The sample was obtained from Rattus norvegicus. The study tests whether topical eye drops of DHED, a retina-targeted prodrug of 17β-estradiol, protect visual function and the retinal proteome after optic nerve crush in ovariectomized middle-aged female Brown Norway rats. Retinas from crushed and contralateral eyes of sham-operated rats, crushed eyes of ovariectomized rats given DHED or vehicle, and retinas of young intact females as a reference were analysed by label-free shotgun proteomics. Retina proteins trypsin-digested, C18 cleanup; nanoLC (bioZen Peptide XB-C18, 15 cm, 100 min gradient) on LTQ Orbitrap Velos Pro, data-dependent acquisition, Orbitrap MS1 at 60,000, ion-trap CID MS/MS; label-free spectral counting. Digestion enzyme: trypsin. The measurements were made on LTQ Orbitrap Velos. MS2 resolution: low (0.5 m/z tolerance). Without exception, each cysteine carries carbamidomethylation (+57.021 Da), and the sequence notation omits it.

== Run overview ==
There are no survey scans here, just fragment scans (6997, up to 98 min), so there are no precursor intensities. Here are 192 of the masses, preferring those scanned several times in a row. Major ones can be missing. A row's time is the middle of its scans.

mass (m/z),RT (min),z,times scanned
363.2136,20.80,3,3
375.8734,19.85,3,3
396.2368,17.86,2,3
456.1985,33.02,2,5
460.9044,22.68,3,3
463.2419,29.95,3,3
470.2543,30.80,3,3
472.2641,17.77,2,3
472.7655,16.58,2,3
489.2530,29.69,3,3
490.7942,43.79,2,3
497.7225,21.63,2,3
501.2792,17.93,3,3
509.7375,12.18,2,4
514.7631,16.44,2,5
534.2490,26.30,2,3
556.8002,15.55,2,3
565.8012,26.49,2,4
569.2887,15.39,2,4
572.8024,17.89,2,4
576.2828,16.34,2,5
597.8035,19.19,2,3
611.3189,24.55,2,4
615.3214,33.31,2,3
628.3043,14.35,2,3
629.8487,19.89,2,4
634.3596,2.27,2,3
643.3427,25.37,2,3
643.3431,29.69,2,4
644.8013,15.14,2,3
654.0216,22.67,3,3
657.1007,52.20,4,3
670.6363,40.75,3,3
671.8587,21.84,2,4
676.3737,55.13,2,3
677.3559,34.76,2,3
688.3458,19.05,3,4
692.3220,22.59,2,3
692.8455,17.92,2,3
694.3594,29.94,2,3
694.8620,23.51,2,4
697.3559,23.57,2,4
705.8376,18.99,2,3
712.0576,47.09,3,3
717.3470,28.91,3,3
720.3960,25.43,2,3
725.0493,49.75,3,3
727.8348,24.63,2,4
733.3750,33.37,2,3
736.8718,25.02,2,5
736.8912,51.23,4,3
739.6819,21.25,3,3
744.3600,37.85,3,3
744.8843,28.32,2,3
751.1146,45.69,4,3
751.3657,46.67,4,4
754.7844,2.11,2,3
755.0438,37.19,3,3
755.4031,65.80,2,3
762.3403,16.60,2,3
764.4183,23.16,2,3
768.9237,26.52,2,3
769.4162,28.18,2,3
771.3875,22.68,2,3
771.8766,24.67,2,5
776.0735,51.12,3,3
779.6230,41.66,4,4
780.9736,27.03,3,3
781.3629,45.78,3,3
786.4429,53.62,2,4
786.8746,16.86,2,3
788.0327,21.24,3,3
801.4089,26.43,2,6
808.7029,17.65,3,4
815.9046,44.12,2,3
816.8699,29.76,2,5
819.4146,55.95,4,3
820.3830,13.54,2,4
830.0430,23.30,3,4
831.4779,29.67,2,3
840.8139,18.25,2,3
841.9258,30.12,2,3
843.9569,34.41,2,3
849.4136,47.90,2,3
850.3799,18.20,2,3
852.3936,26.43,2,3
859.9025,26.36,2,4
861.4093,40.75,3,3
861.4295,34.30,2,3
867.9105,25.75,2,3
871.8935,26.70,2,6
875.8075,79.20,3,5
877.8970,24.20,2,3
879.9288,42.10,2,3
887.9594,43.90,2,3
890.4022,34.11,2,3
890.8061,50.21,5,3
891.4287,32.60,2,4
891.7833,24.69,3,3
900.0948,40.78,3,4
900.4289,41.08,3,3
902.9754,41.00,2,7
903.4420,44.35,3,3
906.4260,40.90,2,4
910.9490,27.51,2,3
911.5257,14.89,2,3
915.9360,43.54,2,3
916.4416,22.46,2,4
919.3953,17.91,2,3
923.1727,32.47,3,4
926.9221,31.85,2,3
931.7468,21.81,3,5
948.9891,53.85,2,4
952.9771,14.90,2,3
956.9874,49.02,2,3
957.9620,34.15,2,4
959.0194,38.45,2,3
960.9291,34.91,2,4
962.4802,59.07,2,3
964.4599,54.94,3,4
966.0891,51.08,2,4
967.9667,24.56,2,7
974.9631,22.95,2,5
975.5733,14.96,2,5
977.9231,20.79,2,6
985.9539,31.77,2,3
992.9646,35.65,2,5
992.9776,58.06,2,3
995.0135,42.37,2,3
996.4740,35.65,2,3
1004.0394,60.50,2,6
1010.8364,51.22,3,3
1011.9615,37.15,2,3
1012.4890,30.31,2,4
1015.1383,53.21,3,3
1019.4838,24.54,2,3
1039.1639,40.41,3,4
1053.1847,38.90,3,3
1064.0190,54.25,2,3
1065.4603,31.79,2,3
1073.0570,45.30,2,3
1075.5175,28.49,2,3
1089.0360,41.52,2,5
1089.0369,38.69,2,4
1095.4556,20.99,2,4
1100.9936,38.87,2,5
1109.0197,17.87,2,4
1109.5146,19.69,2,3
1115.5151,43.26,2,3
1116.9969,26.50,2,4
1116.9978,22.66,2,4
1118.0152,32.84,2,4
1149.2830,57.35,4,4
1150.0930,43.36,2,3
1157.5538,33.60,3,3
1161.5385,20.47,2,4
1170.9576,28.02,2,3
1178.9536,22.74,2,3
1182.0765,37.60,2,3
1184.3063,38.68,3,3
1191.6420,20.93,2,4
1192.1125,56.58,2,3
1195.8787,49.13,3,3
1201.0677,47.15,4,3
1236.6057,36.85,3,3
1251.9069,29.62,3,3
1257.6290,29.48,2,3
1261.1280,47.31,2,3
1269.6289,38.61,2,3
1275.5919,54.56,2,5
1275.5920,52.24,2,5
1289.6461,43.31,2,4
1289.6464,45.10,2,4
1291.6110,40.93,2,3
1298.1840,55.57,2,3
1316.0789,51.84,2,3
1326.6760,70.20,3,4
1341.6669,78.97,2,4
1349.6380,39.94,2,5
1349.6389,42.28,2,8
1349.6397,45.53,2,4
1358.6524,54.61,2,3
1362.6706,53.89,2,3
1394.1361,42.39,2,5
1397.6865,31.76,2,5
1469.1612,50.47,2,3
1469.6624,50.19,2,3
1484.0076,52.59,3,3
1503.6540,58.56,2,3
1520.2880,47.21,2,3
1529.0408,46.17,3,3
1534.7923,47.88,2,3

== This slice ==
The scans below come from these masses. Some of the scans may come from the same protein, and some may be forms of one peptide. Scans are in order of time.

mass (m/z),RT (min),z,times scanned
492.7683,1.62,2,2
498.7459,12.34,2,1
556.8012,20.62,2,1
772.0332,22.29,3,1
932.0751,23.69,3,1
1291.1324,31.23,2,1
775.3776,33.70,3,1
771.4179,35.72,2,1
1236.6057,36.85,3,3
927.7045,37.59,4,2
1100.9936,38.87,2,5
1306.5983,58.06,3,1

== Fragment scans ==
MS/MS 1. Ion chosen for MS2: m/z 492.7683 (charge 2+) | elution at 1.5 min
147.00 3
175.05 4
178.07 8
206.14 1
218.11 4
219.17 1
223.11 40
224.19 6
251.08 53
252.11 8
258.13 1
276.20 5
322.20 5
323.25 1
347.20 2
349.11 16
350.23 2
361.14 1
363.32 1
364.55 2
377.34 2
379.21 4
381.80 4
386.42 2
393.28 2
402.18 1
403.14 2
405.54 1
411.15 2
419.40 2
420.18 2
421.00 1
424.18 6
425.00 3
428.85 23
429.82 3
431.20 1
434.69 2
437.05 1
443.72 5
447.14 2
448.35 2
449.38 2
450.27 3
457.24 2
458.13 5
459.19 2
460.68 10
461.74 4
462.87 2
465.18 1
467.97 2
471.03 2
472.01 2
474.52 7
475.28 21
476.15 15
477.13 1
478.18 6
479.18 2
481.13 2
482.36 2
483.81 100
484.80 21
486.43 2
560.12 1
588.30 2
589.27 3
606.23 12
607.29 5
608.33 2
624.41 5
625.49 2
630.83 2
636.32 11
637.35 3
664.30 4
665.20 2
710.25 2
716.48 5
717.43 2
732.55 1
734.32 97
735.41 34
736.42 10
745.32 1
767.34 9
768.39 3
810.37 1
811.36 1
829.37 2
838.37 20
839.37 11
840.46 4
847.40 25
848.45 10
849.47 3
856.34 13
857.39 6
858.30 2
Proposed sequence: HIKQEMAK, 99%
Peak identities:
147.00  y1
218.11  y2
223.11  a2
251.08  b2
349.11  y3
350.23  y3 isotope
379.21  b3
424.18  y7++
478.18  y4
479.18  y4 isotope
483.81  precursor-H2O++
588.30  y5-H2O
589.27  y5-NH3
606.23  y5
607.29  y5 isotope
636.32  b5
637.35  b5 isotope
734.32  y6
735.41  y6 isotope
767.34  b6
768.39  b6 isotope
838.37  b7
839.37  b7 isotope
847.40  y7
848.45  y7 isotope

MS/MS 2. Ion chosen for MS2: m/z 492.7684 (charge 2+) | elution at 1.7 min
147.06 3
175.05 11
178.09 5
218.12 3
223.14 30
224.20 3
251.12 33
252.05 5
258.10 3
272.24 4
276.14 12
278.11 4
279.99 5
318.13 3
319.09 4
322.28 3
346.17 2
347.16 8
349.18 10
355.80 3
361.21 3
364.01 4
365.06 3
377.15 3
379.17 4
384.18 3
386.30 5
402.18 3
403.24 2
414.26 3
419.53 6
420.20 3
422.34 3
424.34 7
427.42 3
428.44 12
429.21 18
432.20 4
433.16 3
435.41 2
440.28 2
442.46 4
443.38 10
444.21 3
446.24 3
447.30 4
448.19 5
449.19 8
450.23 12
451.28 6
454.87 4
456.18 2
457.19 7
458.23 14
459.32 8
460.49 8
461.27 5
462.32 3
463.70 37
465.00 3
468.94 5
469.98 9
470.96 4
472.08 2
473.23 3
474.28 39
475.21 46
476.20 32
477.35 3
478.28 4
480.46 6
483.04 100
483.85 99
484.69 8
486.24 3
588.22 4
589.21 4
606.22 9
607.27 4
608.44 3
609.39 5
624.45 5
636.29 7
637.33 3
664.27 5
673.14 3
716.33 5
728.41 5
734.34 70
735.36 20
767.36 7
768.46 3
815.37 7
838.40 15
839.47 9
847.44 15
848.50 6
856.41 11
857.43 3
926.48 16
The same precursor as scan 1 and at about the same time. Recurring here: that scan's b7, y1, y2, y3, y4, y5, y6 and y7.
Proposed sequence: HIKQEMAK, 99%
Peak identities:
147.06  y1
218.12  y2
223.14  a2
251.12  b2
349.18  y3
361.21  b3-H2O
379.17  b3
478.28  y4
588.22  y5-H2O
606.22  y5
607.27  y5 isotope
636.29  b5
637.33  b5 isotope
716.33  y6-H2O
734.34  y6
735.36  y6 isotope
767.36  b6
768.46  b6 isotope
838.40  b7
839.47  b7 isotope
847.44  y7
848.50  y7 isotope

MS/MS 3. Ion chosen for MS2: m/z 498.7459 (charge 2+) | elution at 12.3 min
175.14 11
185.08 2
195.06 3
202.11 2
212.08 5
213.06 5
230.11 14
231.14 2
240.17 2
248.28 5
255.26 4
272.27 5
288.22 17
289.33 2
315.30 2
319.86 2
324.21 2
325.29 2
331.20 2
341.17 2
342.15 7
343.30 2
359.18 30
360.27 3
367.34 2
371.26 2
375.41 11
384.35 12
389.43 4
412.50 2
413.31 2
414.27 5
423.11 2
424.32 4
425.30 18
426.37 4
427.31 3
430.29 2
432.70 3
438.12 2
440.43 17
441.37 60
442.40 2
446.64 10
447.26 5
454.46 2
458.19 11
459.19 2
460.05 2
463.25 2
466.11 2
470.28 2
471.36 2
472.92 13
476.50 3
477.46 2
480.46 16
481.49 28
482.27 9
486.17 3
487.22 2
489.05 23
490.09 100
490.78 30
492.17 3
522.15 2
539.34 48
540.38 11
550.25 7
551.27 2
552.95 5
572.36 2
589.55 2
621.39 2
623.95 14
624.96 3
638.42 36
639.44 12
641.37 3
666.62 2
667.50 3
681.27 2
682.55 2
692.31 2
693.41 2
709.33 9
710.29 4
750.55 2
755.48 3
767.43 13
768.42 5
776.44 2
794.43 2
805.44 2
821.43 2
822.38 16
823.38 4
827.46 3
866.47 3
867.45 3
Proposed sequence: DNEVNHIR, 99%
Peak identities:
175.14  y1
202.11  a2
212.08  b2-H2O
230.11  b2
288.22  y2
331.20  a3
341.17  b3-H2O
342.15  b3-NH3
359.18  b3
360.27  b3 isotope
375.41  y6-H2O++
384.35  y6++
425.30  y3
426.37  y3 isotope
441.37  y7++
458.19  b4
459.19  b4 isotope
490.09  precursor-H2O++
539.34  y4
540.38  y4 isotope
621.39  y5-NH3
638.42  y5
639.44  y5 isotope
692.31  b6-NH3
709.33  b6
710.29  b6 isotope
767.43  y6
768.42  y6 isotope
794.43  a7
822.38  b7
823.38  b7 isotope

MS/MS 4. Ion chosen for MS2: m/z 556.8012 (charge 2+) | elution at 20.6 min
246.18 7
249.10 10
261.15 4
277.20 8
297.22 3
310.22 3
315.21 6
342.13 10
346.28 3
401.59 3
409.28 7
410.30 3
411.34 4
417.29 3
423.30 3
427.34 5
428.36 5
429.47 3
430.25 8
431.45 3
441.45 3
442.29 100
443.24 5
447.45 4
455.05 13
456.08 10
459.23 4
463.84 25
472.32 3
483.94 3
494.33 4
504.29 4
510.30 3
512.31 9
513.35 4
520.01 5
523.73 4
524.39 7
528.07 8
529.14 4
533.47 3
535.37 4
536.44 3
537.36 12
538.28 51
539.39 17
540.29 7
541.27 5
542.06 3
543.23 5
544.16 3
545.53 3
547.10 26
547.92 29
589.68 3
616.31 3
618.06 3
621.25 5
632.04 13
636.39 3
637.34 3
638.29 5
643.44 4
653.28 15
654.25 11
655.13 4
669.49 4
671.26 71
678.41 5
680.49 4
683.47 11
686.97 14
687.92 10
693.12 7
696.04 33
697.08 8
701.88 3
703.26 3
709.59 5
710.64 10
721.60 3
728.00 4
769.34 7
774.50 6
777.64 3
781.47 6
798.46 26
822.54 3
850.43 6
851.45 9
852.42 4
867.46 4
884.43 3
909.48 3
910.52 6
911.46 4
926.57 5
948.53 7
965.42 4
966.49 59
Proposed sequence: DAQDQIPVVK, 99%
Peak identities:
246.18  y2
315.21  b3
342.13  y6++
442.29  y4
443.24  y4 isotope
463.84  y8++
537.36  y5-H2O
547.92  precursor-H2O++
653.28  b6-H2O
671.26  b6
683.47  y6
781.47  y7-NH3
798.46  y7
850.43  b8-NH3
867.46  b8
909.48  y8-NH3
926.57  y8
948.53  b9-H2O
966.49  b9

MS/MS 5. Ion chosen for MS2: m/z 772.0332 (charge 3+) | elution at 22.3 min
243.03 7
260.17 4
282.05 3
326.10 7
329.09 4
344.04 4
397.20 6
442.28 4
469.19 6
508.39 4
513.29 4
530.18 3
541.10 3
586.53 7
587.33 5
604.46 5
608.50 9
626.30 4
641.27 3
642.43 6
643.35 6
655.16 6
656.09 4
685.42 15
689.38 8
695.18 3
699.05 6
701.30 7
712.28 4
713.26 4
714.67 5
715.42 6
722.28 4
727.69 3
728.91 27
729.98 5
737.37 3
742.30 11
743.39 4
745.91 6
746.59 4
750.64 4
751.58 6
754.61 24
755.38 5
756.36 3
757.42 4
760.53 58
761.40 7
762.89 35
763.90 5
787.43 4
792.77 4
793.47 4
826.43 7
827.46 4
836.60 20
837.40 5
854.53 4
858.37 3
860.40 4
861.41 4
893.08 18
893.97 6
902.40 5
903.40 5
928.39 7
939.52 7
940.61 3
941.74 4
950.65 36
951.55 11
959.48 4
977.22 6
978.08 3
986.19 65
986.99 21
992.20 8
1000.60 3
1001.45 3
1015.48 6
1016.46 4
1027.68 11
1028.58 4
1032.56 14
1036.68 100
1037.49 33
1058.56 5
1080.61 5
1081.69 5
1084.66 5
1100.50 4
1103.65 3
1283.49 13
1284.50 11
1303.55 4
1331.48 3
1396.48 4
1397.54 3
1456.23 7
Proposed sequence: NQTADLSKPGSAESWSWHNAK, 99%
Peak identities:
243.03  b2
326.10  b3-H2O
344.04  b3
397.20  b4-H2O
469.19  y4
530.18  b5
608.50  y10++
626.30  b6-NH3
643.35  b6
712.28  b7-H2O
728.91  y13++
742.30  y6
743.39  y6 isotope
836.60  y15++
858.37  b8
893.08  y16++
928.39  y7
950.65  y17++
986.19  y18++
1015.48  y8
1016.46  y8 isotope
1027.68  y19-H2O++
1036.68  y19++
1100.50  y20++

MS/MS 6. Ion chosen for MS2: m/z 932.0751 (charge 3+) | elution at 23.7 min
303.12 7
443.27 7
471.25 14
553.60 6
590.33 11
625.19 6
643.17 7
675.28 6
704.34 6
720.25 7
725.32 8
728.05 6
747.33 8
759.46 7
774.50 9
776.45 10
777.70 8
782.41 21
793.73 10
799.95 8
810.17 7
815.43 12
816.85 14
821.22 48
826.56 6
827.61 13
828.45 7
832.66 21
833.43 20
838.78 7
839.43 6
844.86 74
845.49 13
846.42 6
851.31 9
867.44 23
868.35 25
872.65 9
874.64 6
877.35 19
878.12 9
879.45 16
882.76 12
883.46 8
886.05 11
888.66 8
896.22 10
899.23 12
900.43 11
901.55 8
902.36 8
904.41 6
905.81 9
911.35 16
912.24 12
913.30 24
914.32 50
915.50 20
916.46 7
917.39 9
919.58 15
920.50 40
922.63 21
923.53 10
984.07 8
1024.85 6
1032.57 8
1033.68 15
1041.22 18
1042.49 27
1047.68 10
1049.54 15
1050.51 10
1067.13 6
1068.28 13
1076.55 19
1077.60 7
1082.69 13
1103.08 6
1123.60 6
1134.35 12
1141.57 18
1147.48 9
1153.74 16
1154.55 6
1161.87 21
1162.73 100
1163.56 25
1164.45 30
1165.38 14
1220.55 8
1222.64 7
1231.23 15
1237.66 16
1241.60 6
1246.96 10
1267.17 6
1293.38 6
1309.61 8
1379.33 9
Proposed sequence: FN(+0.98)AHGDANTIVCNSKDDGTWGTEQR, 85% or FNAHGDAN(+0.98)TIVCNSKDDGTWGTEQR, 5%
The peaks do not settle the modification site.
Peak identities, assuming the first:
303.12  y2
471.25  b4
590.33  y5
625.19  b6-H2O
643.17  b6
747.33  y13++
776.45  y6
821.22  y22+++
827.61  y14++
844.86  y23+++
877.35  y7
911.35  b9-H2O
912.24  b9-H2O isotope
917.39  y8-NH3
984.07  y17++
1041.22  y18++
1042.49  b10
1049.54  y9
1050.51  y9 isotope
1076.55  y19++
1103.08  b20++
1123.60  b11-H2O
1134.35  y20++
1141.57  b11
1147.48  y10-NH3
1162.73  y21++
1164.45  y10
1165.38  y10 isotope
1231.23  y22++
1237.66  b23-H2O++
1246.96  b23++

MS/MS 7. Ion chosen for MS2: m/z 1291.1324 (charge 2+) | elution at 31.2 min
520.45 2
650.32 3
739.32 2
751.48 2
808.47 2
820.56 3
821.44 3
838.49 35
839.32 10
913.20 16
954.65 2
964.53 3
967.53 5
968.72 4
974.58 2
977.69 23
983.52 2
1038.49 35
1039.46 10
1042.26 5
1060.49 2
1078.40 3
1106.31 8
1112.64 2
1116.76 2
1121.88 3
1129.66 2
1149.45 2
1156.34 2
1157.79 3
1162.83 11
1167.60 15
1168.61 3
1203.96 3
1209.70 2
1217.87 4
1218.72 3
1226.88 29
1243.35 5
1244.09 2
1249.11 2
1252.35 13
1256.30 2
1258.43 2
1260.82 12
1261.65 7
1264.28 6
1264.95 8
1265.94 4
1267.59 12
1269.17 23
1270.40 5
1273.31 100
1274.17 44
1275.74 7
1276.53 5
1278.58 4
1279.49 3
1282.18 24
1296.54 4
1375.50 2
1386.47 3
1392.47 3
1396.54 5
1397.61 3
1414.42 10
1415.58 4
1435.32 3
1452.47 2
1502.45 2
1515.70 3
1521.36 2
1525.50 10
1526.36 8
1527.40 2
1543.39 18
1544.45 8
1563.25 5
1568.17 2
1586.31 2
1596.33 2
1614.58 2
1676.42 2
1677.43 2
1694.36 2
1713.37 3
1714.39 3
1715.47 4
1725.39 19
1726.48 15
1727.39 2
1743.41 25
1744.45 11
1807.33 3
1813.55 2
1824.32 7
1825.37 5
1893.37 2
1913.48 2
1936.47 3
Proposed sequence: EKLQEEMLQREEAESTLQSFR, 99%
Peak identities:
650.32  y5
838.49  y7
839.32  y7 isotope
913.20  y15++
967.53  y8
968.72  y8 isotope
977.69  y16++
983.52  b8-H2O
1038.49  y9
1039.46  y9 isotope
1106.31  y18++
1149.45  y10-H2O
1162.83  y19++
1167.60  y10
1168.61  y10 isotope
1226.88  y20++
1267.59  b10-H2O
1278.58  y11-H2O
1282.18  precursor-H2O++
1296.54  y11
1396.54  b11-H2O
1414.42  b11
1415.58  b11 isotope
1515.70  a12
1525.50  b12-H2O
1526.36  b12-H2O isotope
1543.39  b12
1544.45  b12 isotope
1614.58  b13
1743.41  b14
1744.45  b14 isotope
1813.55  b15-NH3

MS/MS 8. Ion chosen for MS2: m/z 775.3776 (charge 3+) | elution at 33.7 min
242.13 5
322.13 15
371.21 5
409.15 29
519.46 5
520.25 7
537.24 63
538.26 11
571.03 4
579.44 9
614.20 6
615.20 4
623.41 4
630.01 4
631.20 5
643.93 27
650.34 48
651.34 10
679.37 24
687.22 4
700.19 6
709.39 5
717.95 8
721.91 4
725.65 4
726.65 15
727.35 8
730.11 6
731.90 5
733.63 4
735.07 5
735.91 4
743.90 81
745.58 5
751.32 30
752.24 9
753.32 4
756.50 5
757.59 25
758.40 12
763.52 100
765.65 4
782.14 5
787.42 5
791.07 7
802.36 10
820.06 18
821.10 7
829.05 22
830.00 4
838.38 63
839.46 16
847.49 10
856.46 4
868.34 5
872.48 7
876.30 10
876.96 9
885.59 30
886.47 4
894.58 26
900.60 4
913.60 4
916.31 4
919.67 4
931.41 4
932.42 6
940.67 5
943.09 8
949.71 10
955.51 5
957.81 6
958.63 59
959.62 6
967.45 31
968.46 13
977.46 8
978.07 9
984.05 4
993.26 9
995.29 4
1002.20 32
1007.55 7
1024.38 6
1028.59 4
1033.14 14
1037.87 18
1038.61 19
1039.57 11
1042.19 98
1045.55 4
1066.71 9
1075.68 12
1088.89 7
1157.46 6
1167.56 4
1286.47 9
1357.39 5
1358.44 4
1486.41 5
Relative to scan 7, this peptide measures about 257.14 Da lighter. Recurring here: that scan's y5, y7, y8, y9, y10 and y16++. Shifted by that mass: scan 7's b11 to 1157.46 (b9 here), b12 to 1286.47 (b10 here).
Proposed sequence: LQEEMLQREEAESTLQSFR, 99%
Peak identities:
242.13  b2
322.13  y2
371.21  b3
409.15  y3
537.24  y4
538.26  y4 isotope
579.44  b9++
614.20  b5-NH3
631.20  b5
643.93  b10++
650.34  y5
651.34  y5 isotope
679.37  b11++
726.65  y12++
743.90  b12++
751.32  y6
752.24  y6 isotope
787.42  b13++
791.07  y13++
829.05  b14-H2O++
838.38  y7
839.46  y7 isotope
847.49  y14++
872.48  b7
885.59  b15-H2O++
894.58  b15++
958.63  b16++
967.45  y8
968.46  y8 isotope
977.46  y16++
1002.20  b17++
1028.59  b8
1033.14  y17-H2O++
1038.61  y9
1039.57  y9 isotope
1042.19  y17++
1066.71  b18-H2O++
1075.68  b18++
1157.46  b9
1167.56  y10
1286.47  b10

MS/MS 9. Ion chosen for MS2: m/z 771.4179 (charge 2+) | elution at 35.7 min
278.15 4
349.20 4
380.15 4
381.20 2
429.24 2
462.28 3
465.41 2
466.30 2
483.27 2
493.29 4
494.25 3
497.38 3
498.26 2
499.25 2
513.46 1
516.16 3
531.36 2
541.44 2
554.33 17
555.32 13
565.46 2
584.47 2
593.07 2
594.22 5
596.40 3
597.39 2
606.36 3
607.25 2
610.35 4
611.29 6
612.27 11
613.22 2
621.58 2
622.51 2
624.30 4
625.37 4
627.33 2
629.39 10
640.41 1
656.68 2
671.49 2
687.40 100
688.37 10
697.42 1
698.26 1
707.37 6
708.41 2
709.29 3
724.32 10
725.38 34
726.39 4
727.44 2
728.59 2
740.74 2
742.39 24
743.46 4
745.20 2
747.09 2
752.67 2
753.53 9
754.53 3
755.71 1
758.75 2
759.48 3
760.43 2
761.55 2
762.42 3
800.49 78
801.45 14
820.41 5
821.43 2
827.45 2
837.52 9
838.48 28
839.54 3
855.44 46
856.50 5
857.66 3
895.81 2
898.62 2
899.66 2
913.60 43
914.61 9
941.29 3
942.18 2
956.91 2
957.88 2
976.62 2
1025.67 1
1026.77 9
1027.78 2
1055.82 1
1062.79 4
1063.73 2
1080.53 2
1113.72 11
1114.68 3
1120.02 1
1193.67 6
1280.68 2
Proposed sequence: DNAQSLILPQLSSR, 99%
Peak identities:
349.20  y3
429.24  b4
462.28  y4
516.16  b5
611.29  b6-H2O
612.27  b6-NH3
613.22  b6-NH3 isotope
621.58  y11++
629.39  b6
687.40  y6
688.37  y6 isotope
724.32  b7-H2O
725.38  b7-NH3
726.39  b7-NH3 isotope
742.39  b7
743.46  b7 isotope
762.42  precursor-H2O++
800.49  y7
801.45  y7 isotope
827.45  a8
837.52  b8-H2O
838.48  b8-NH3
839.54  b8-NH3 isotope
855.44  b8
856.50  b8 isotope
913.60  y8
914.61  y8 isotope
1026.77  y9
1027.78  y9 isotope
1113.72  y10
1114.68  y10 isotope
1193.67  b11
1280.68  b12

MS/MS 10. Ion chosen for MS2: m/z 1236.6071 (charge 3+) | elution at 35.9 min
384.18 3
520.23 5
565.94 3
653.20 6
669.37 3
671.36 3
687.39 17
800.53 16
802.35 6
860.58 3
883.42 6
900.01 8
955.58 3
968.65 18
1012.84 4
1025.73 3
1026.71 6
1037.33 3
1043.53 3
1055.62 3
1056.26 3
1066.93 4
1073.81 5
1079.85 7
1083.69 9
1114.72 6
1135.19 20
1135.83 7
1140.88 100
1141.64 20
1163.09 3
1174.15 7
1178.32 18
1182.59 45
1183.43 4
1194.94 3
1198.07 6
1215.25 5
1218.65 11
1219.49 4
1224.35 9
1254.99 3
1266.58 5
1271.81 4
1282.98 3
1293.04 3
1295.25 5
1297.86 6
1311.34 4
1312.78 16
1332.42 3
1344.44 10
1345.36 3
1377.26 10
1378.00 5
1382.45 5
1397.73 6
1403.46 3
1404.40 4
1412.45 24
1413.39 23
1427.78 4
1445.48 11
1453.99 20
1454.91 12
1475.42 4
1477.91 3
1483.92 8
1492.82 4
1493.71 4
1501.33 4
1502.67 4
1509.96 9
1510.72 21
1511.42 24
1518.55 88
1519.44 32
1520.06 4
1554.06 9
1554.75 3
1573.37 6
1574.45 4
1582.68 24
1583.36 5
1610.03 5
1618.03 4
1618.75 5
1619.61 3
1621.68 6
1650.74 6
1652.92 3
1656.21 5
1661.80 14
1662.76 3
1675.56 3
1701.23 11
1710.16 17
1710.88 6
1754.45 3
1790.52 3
Proposed sequence: SSLPSAGAPDAEFNPNTDHTRDNAQSLILPQLSSR via the M+1 peak, 99%
Peak identities:
669.37  y6-H2O
671.36  b8
687.39  y6
800.53  y7
883.42  b10
968.65  y17++
1026.71  y9
1083.69  b21++ or b12
1140.88  b22++ or y32+++
1178.32  y33+++ or b34+++
1182.59  y21++
1198.07  b23++
1312.78  y12 or y23++
1344.44  b14
1345.36  b14 isotope
1377.26  y24++
1397.73  b27++
1445.48  b28-H2O++
1453.99  b28++
1509.96  y27-H2O++
1510.72  b29++
1518.55  y27++
1554.06  y28++
1582.68  y29++
1661.80  y31++
1710.16  y32++

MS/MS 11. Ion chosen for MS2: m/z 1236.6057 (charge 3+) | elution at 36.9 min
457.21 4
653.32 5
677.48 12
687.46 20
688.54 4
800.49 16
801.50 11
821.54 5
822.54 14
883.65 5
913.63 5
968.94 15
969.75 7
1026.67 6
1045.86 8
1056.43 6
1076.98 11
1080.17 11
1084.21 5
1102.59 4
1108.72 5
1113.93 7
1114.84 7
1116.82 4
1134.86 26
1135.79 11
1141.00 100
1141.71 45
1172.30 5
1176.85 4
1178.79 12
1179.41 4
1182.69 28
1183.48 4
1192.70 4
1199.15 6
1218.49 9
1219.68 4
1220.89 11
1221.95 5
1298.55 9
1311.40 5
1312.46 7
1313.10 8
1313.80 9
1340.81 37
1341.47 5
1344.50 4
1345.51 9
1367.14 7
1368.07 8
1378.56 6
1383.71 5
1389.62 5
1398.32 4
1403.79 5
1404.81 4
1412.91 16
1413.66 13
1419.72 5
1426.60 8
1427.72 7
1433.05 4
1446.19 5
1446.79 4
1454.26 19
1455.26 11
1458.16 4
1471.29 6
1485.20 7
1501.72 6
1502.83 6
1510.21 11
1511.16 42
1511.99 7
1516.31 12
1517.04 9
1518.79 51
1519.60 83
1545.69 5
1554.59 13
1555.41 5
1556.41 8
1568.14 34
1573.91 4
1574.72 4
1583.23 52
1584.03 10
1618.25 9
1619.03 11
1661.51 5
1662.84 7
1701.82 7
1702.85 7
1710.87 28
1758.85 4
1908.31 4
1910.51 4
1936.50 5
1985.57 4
Proposed sequence: SSLPSAGAPDAEFNPNTDHTRDN(+0.98)AQSLILPQLSSR, 45% or SSLPSAGAPDAEFNPNTDHTRDNAQ(+0.98)SLILPQLSSR, 45%
The peaks do not settle the modification site.
Peak identities, assuming the first:
653.32  b8-H2O
687.46  y6
688.54  y6 isotope
800.49  y7
913.63  y8
968.94  y17++
1076.98  y19++
1141.00  b22++ or y32+++
1178.79  y33+++ or b34+++
1182.69  y21++
1298.55  b25++
1313.10  y23++
1344.50  b14
1398.32  b27++
1413.66  y25++ or a15
1510.21  y27-H2O++
1511.16  b29++
1519.60  y27++
1554.59  y28++
1583.23  y29++
1619.03  y30++
1710.87  y32++

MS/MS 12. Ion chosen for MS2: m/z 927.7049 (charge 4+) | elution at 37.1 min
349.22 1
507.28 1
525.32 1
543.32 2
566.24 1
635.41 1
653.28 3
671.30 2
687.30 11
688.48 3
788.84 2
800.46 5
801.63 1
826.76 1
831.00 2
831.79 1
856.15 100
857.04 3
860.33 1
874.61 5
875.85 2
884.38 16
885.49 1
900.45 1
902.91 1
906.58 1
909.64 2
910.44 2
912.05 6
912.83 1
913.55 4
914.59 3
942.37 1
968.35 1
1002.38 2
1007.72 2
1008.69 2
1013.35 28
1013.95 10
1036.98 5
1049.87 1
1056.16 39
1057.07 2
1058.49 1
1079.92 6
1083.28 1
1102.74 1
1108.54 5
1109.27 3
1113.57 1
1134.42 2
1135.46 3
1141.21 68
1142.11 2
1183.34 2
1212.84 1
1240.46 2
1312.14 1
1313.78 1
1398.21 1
Proposed sequence: SSLPSAGAPDAEFNPNTDHTRDNAQ(+0.98)SLILPQLSSR, 25% or SSLPSAGAPDAEFNPNTDHTRDN(+0.98)AQSLILPQLSSR, 20% or SSLPSAGAPDAEFNPNTDHTR(+0.98)DNAQSLILPQLSSR, 20% or SSLPSAGAPDAEFNPN(+0.98)TDHTRDNAQSLILPQLSSR, 15%
The peaks do not settle the modification site.
Peak identities, assuming the first:
543.32  b6
653.28  b8-H2O
671.30  b8
687.30  y6
688.48  y6 isotope
788.84  y21+++
800.46  y7
801.63  y7 isotope
913.55  y8
1008.69  y9-H2O
1013.35  y27+++
1036.98  y28+++
1056.16  y29+++
1108.54  y31+++
1141.21  b22++ or y32+++

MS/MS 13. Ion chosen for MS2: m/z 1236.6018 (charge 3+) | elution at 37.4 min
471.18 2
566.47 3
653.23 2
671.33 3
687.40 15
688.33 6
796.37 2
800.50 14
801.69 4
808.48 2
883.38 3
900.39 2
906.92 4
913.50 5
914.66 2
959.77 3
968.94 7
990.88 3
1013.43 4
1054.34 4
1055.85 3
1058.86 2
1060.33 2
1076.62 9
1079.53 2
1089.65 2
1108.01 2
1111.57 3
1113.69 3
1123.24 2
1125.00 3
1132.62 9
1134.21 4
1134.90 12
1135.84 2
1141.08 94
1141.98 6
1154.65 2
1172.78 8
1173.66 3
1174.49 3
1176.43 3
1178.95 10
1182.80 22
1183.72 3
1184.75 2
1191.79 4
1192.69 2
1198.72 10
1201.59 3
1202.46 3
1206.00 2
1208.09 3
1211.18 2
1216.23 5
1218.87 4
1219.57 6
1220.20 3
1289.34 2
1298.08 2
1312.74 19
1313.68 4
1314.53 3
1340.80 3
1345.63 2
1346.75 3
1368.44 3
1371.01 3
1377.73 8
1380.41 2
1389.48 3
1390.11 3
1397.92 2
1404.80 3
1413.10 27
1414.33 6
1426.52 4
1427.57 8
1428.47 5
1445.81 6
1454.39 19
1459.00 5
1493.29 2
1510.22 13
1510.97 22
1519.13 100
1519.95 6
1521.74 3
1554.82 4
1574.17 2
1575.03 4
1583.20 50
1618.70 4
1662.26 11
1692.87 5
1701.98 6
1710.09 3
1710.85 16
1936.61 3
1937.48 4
Against scan 9, the neutral mass is about 2165.96 Da heavier. Shared peaks include that scan's y6, y7, y8 and y10.
Proposed sequence: SSLPSAGAPDAEFNPNTDHTRDN(+0.98)AQSLILPQLSSR, 55% or SSLPSAGAPDAEFNPNTDHTRDNAQ(+0.98)SLILPQLSSR, 35% or SSLPSAGAPDAEFNPN(+0.98)TDHTRDNAQSLILPQLSSR, 5%
The peaks do not settle the modification site.
Peak identities, assuming the first:
671.33  b8
687.40  y6
688.33  y6 isotope
800.50  y7
801.69  y7 isotope
883.38  b10
913.50  y8
914.66  y8 isotope
1113.69  y10
1134.21  y20++
1134.90  y32-H2O+++
1141.08  b22++ or y32+++
1178.95  y33+++ or b34+++
1182.80  y21++
1198.72  b23++
1298.08  b25++
1312.74  y12
1313.68  y12 isotope
1377.73  y24++
1413.10  y25++
1454.39  b28++
1510.22  y27-H2O++
1510.97  y27-NH3++ or b29++
1519.13  y27++
1554.82  y28++
1583.20  y29++
1662.26  y31++
1710.85  y32++

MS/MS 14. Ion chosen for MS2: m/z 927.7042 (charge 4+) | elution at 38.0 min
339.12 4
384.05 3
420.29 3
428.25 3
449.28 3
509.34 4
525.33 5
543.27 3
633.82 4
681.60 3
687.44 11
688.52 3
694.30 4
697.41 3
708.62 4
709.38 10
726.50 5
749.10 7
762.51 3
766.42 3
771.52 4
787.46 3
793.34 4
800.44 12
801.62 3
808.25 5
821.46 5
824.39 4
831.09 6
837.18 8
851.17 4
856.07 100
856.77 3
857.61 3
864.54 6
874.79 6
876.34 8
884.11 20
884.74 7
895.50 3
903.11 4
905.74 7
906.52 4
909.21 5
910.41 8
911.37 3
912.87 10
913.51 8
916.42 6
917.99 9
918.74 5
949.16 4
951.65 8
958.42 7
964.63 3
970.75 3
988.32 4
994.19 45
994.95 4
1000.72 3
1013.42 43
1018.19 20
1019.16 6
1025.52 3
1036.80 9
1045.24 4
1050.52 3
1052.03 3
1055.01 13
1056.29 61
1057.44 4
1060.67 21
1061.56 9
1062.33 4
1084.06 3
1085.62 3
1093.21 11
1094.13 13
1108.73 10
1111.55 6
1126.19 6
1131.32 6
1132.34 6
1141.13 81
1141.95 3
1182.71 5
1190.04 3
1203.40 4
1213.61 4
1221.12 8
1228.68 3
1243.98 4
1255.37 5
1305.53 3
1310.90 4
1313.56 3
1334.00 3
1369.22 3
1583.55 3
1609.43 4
Proposed sequence: SSLPSAGAPDAEFNPNTDHTR(+0.98)DNAQSLILPQLSSR, 20% or SSLPSAGAPDAEFNPN(+0.98)TDHTRDNAQSLILPQLSSR, 15% or SSLPSAGAPDAEFNPNTDHTRDN(+0.98)AQSLILPQLSSR, 5% or SSLPSAGAPDAEFNPNTDHTRDNAQ(+0.98)SLILPQLSSR, 5%
The peaks do not settle the modification site.
Peak identities, assuming the first:
543.27  b6
687.44  y6
688.52  y6 isotope
800.44  y7
801.62  y7 isotope
895.50  y8-H2O
912.87  y24-H2O+++
913.51  y8
1013.42  y27+++
1036.80  y28+++
1056.29  y29+++
1084.06  b21++
1108.73  y31+++
1141.13  y32+++
1182.71  y21++

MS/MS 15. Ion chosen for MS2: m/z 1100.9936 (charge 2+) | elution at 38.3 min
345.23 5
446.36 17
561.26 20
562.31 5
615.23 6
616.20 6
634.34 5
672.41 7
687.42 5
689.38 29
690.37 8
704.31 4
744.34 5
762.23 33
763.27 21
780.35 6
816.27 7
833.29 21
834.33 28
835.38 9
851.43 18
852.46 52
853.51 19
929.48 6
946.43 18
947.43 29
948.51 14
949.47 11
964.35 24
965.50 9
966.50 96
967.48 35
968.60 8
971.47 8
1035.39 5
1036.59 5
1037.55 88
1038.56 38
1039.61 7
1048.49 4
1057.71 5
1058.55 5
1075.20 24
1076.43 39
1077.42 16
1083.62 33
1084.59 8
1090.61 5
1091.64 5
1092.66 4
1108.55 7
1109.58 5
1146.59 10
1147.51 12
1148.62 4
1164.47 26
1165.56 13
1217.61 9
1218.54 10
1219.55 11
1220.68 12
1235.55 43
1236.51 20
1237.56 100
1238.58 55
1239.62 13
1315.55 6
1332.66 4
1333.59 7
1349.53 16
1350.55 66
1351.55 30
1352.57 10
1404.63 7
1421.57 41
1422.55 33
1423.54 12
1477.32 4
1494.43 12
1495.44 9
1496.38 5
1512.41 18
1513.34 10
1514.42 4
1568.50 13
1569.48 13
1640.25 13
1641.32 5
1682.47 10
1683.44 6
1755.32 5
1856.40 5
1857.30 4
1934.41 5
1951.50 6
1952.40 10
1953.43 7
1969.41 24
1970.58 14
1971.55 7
Proposed sequence: EMEENFALEAANYQDTIGR, 99%
Peak identities:
345.23  y3
446.36  y4
561.26  y5
562.31  y5 isotope
615.23  b5-H2O
672.41  y6-NH3
689.38  y6
690.37  y6 isotope
762.23  b6-H2O
780.35  b6
833.29  b7-H2O
834.33  b7-NH3 or y7-H2O
851.43  b7
852.46  y7
853.51  y7 isotope
946.43  b8-H2O
947.43  b8-NH3
948.51  b8-NH3 isotope
964.35  b8
965.50  b8 isotope
966.50  y8
967.48  y8 isotope
1037.55  y9
1038.56  y9 isotope
1076.43  b9-NH3
1077.42  b9-NH3 isotope
1090.61  y10-H2O
1108.55  y10
1109.58  y10 isotope
1147.51  b10-NH3
1148.62  b10-NH3 isotope
1164.47  b10
1165.56  b10 isotope
1218.54  b11-NH3
1219.55  y11-H2O
1235.55  b11
1236.51  b11 isotope
1237.56  y11
1238.58  y11 isotope
1333.59  y12-NH3
1349.53  b12
1350.55  y12
1351.55  y12 isotope
1404.63  y13-NH3
1421.57  y13
1422.55  y13 isotope

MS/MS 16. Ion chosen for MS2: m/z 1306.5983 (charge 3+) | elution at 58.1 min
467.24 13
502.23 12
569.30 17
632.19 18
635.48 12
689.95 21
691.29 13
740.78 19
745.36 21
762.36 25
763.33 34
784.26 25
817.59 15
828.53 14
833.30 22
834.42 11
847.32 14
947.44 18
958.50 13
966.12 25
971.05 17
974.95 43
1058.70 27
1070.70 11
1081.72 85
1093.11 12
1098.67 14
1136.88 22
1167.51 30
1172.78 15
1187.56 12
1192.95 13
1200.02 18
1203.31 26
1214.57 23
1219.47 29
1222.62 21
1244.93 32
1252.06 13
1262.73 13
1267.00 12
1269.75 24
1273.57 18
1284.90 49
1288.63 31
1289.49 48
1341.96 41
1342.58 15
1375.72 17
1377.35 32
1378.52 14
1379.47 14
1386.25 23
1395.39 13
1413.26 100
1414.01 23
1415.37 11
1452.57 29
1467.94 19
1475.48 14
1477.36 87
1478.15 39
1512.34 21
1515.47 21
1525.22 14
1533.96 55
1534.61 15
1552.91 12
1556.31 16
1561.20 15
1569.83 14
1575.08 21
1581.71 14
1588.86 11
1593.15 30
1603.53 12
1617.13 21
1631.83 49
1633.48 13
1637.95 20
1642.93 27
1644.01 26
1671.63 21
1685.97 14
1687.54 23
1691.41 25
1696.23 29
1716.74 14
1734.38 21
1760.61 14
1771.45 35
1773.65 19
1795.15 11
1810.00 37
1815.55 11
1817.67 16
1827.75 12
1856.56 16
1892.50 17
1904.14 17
Proposed sequence: EMEENFALEAANYQDTIGRLQDEIQNMKEEMAR via the M+1 peak, 30% or EMEENFALEAAN(+0.98)YQDTIGRLQDEIQNMKEEMAR, 25% or EMEENFALEAANYQDTIGRLQ(+0.98)DEIQNMKEEMAR, 10% or EMEENFALEAANYQ(+0.98)DTIGRLQDEIQNMKEEMAR, 10%
Peak identities, assuming the first:
635.48  y5
689.95  y11++
745.36  y6-H2O
762.36  b6-H2O
763.33  y6
833.30  b7-H2O
834.42  b7-H2O isotope
947.44  b8-NH3
974.95  y16++
1081.72  y18++
1203.31  y20++
1284.90  y21++
1341.96  y22++
1377.35  y23++
1477.36  y25++
1512.34  b26++
1533.96  y26++
1642.93  y28++
1716.74  y14-H2O

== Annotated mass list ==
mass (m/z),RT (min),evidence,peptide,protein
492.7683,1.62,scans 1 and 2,HIKQEMAK,Lgsn
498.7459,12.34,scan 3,DNEVNHIR,Lgsn
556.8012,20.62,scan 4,DAQDQIPVVK,Lgsn
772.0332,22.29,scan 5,NQTADLSKPGSAESWSWHNAK,Lgsn
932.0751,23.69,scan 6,FN(+0.98)AHGDANTIVCNSKDDGTWGTEQR (site uncertain),Lgals1
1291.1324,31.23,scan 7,EKLQEEMLQREEAESTLQSFR,Vim
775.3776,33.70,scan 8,LQEEMLQREEAESTLQSFR,Vim
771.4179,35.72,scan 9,DNAQSLILPQLSSR,Lgsn
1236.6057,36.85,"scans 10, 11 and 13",SSLPSAGAPDAEFNPNTDHTRDNAQSLILPQLSSR via the M+1 peak,Lgsn
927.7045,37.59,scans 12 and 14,SSLPSAGAPDAEFNPNTDHTRDNAQ(+0.98)SLILPQLSSR (only a guess),"Lgsn, if the peptide is right"
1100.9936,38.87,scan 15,EMEENFALEAANYQDTIGR,Vim
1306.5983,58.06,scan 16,EMEENFALEAANYQDTIGRLQDEIQNMKEEMAR via the M+1 peak (only a guess),"Vim, if the peptide is right"

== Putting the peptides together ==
- Scans 1, 2, 3, 4, 5, 9, 10, 11 and 13: 6 peptides of Lengsin (Lgsn, Q7TT51). These scans cover residues 59-124, 127-134 and 184-191 of its 561 residues. Scans 12 and 14 may belong here too.
- Scans 7, 8 and 15: 3 peptides of Vimentin (Vim, P31000). These scans cover residues 187-207 and 346-364 of its 466 residues. Scan 16 may belong here too.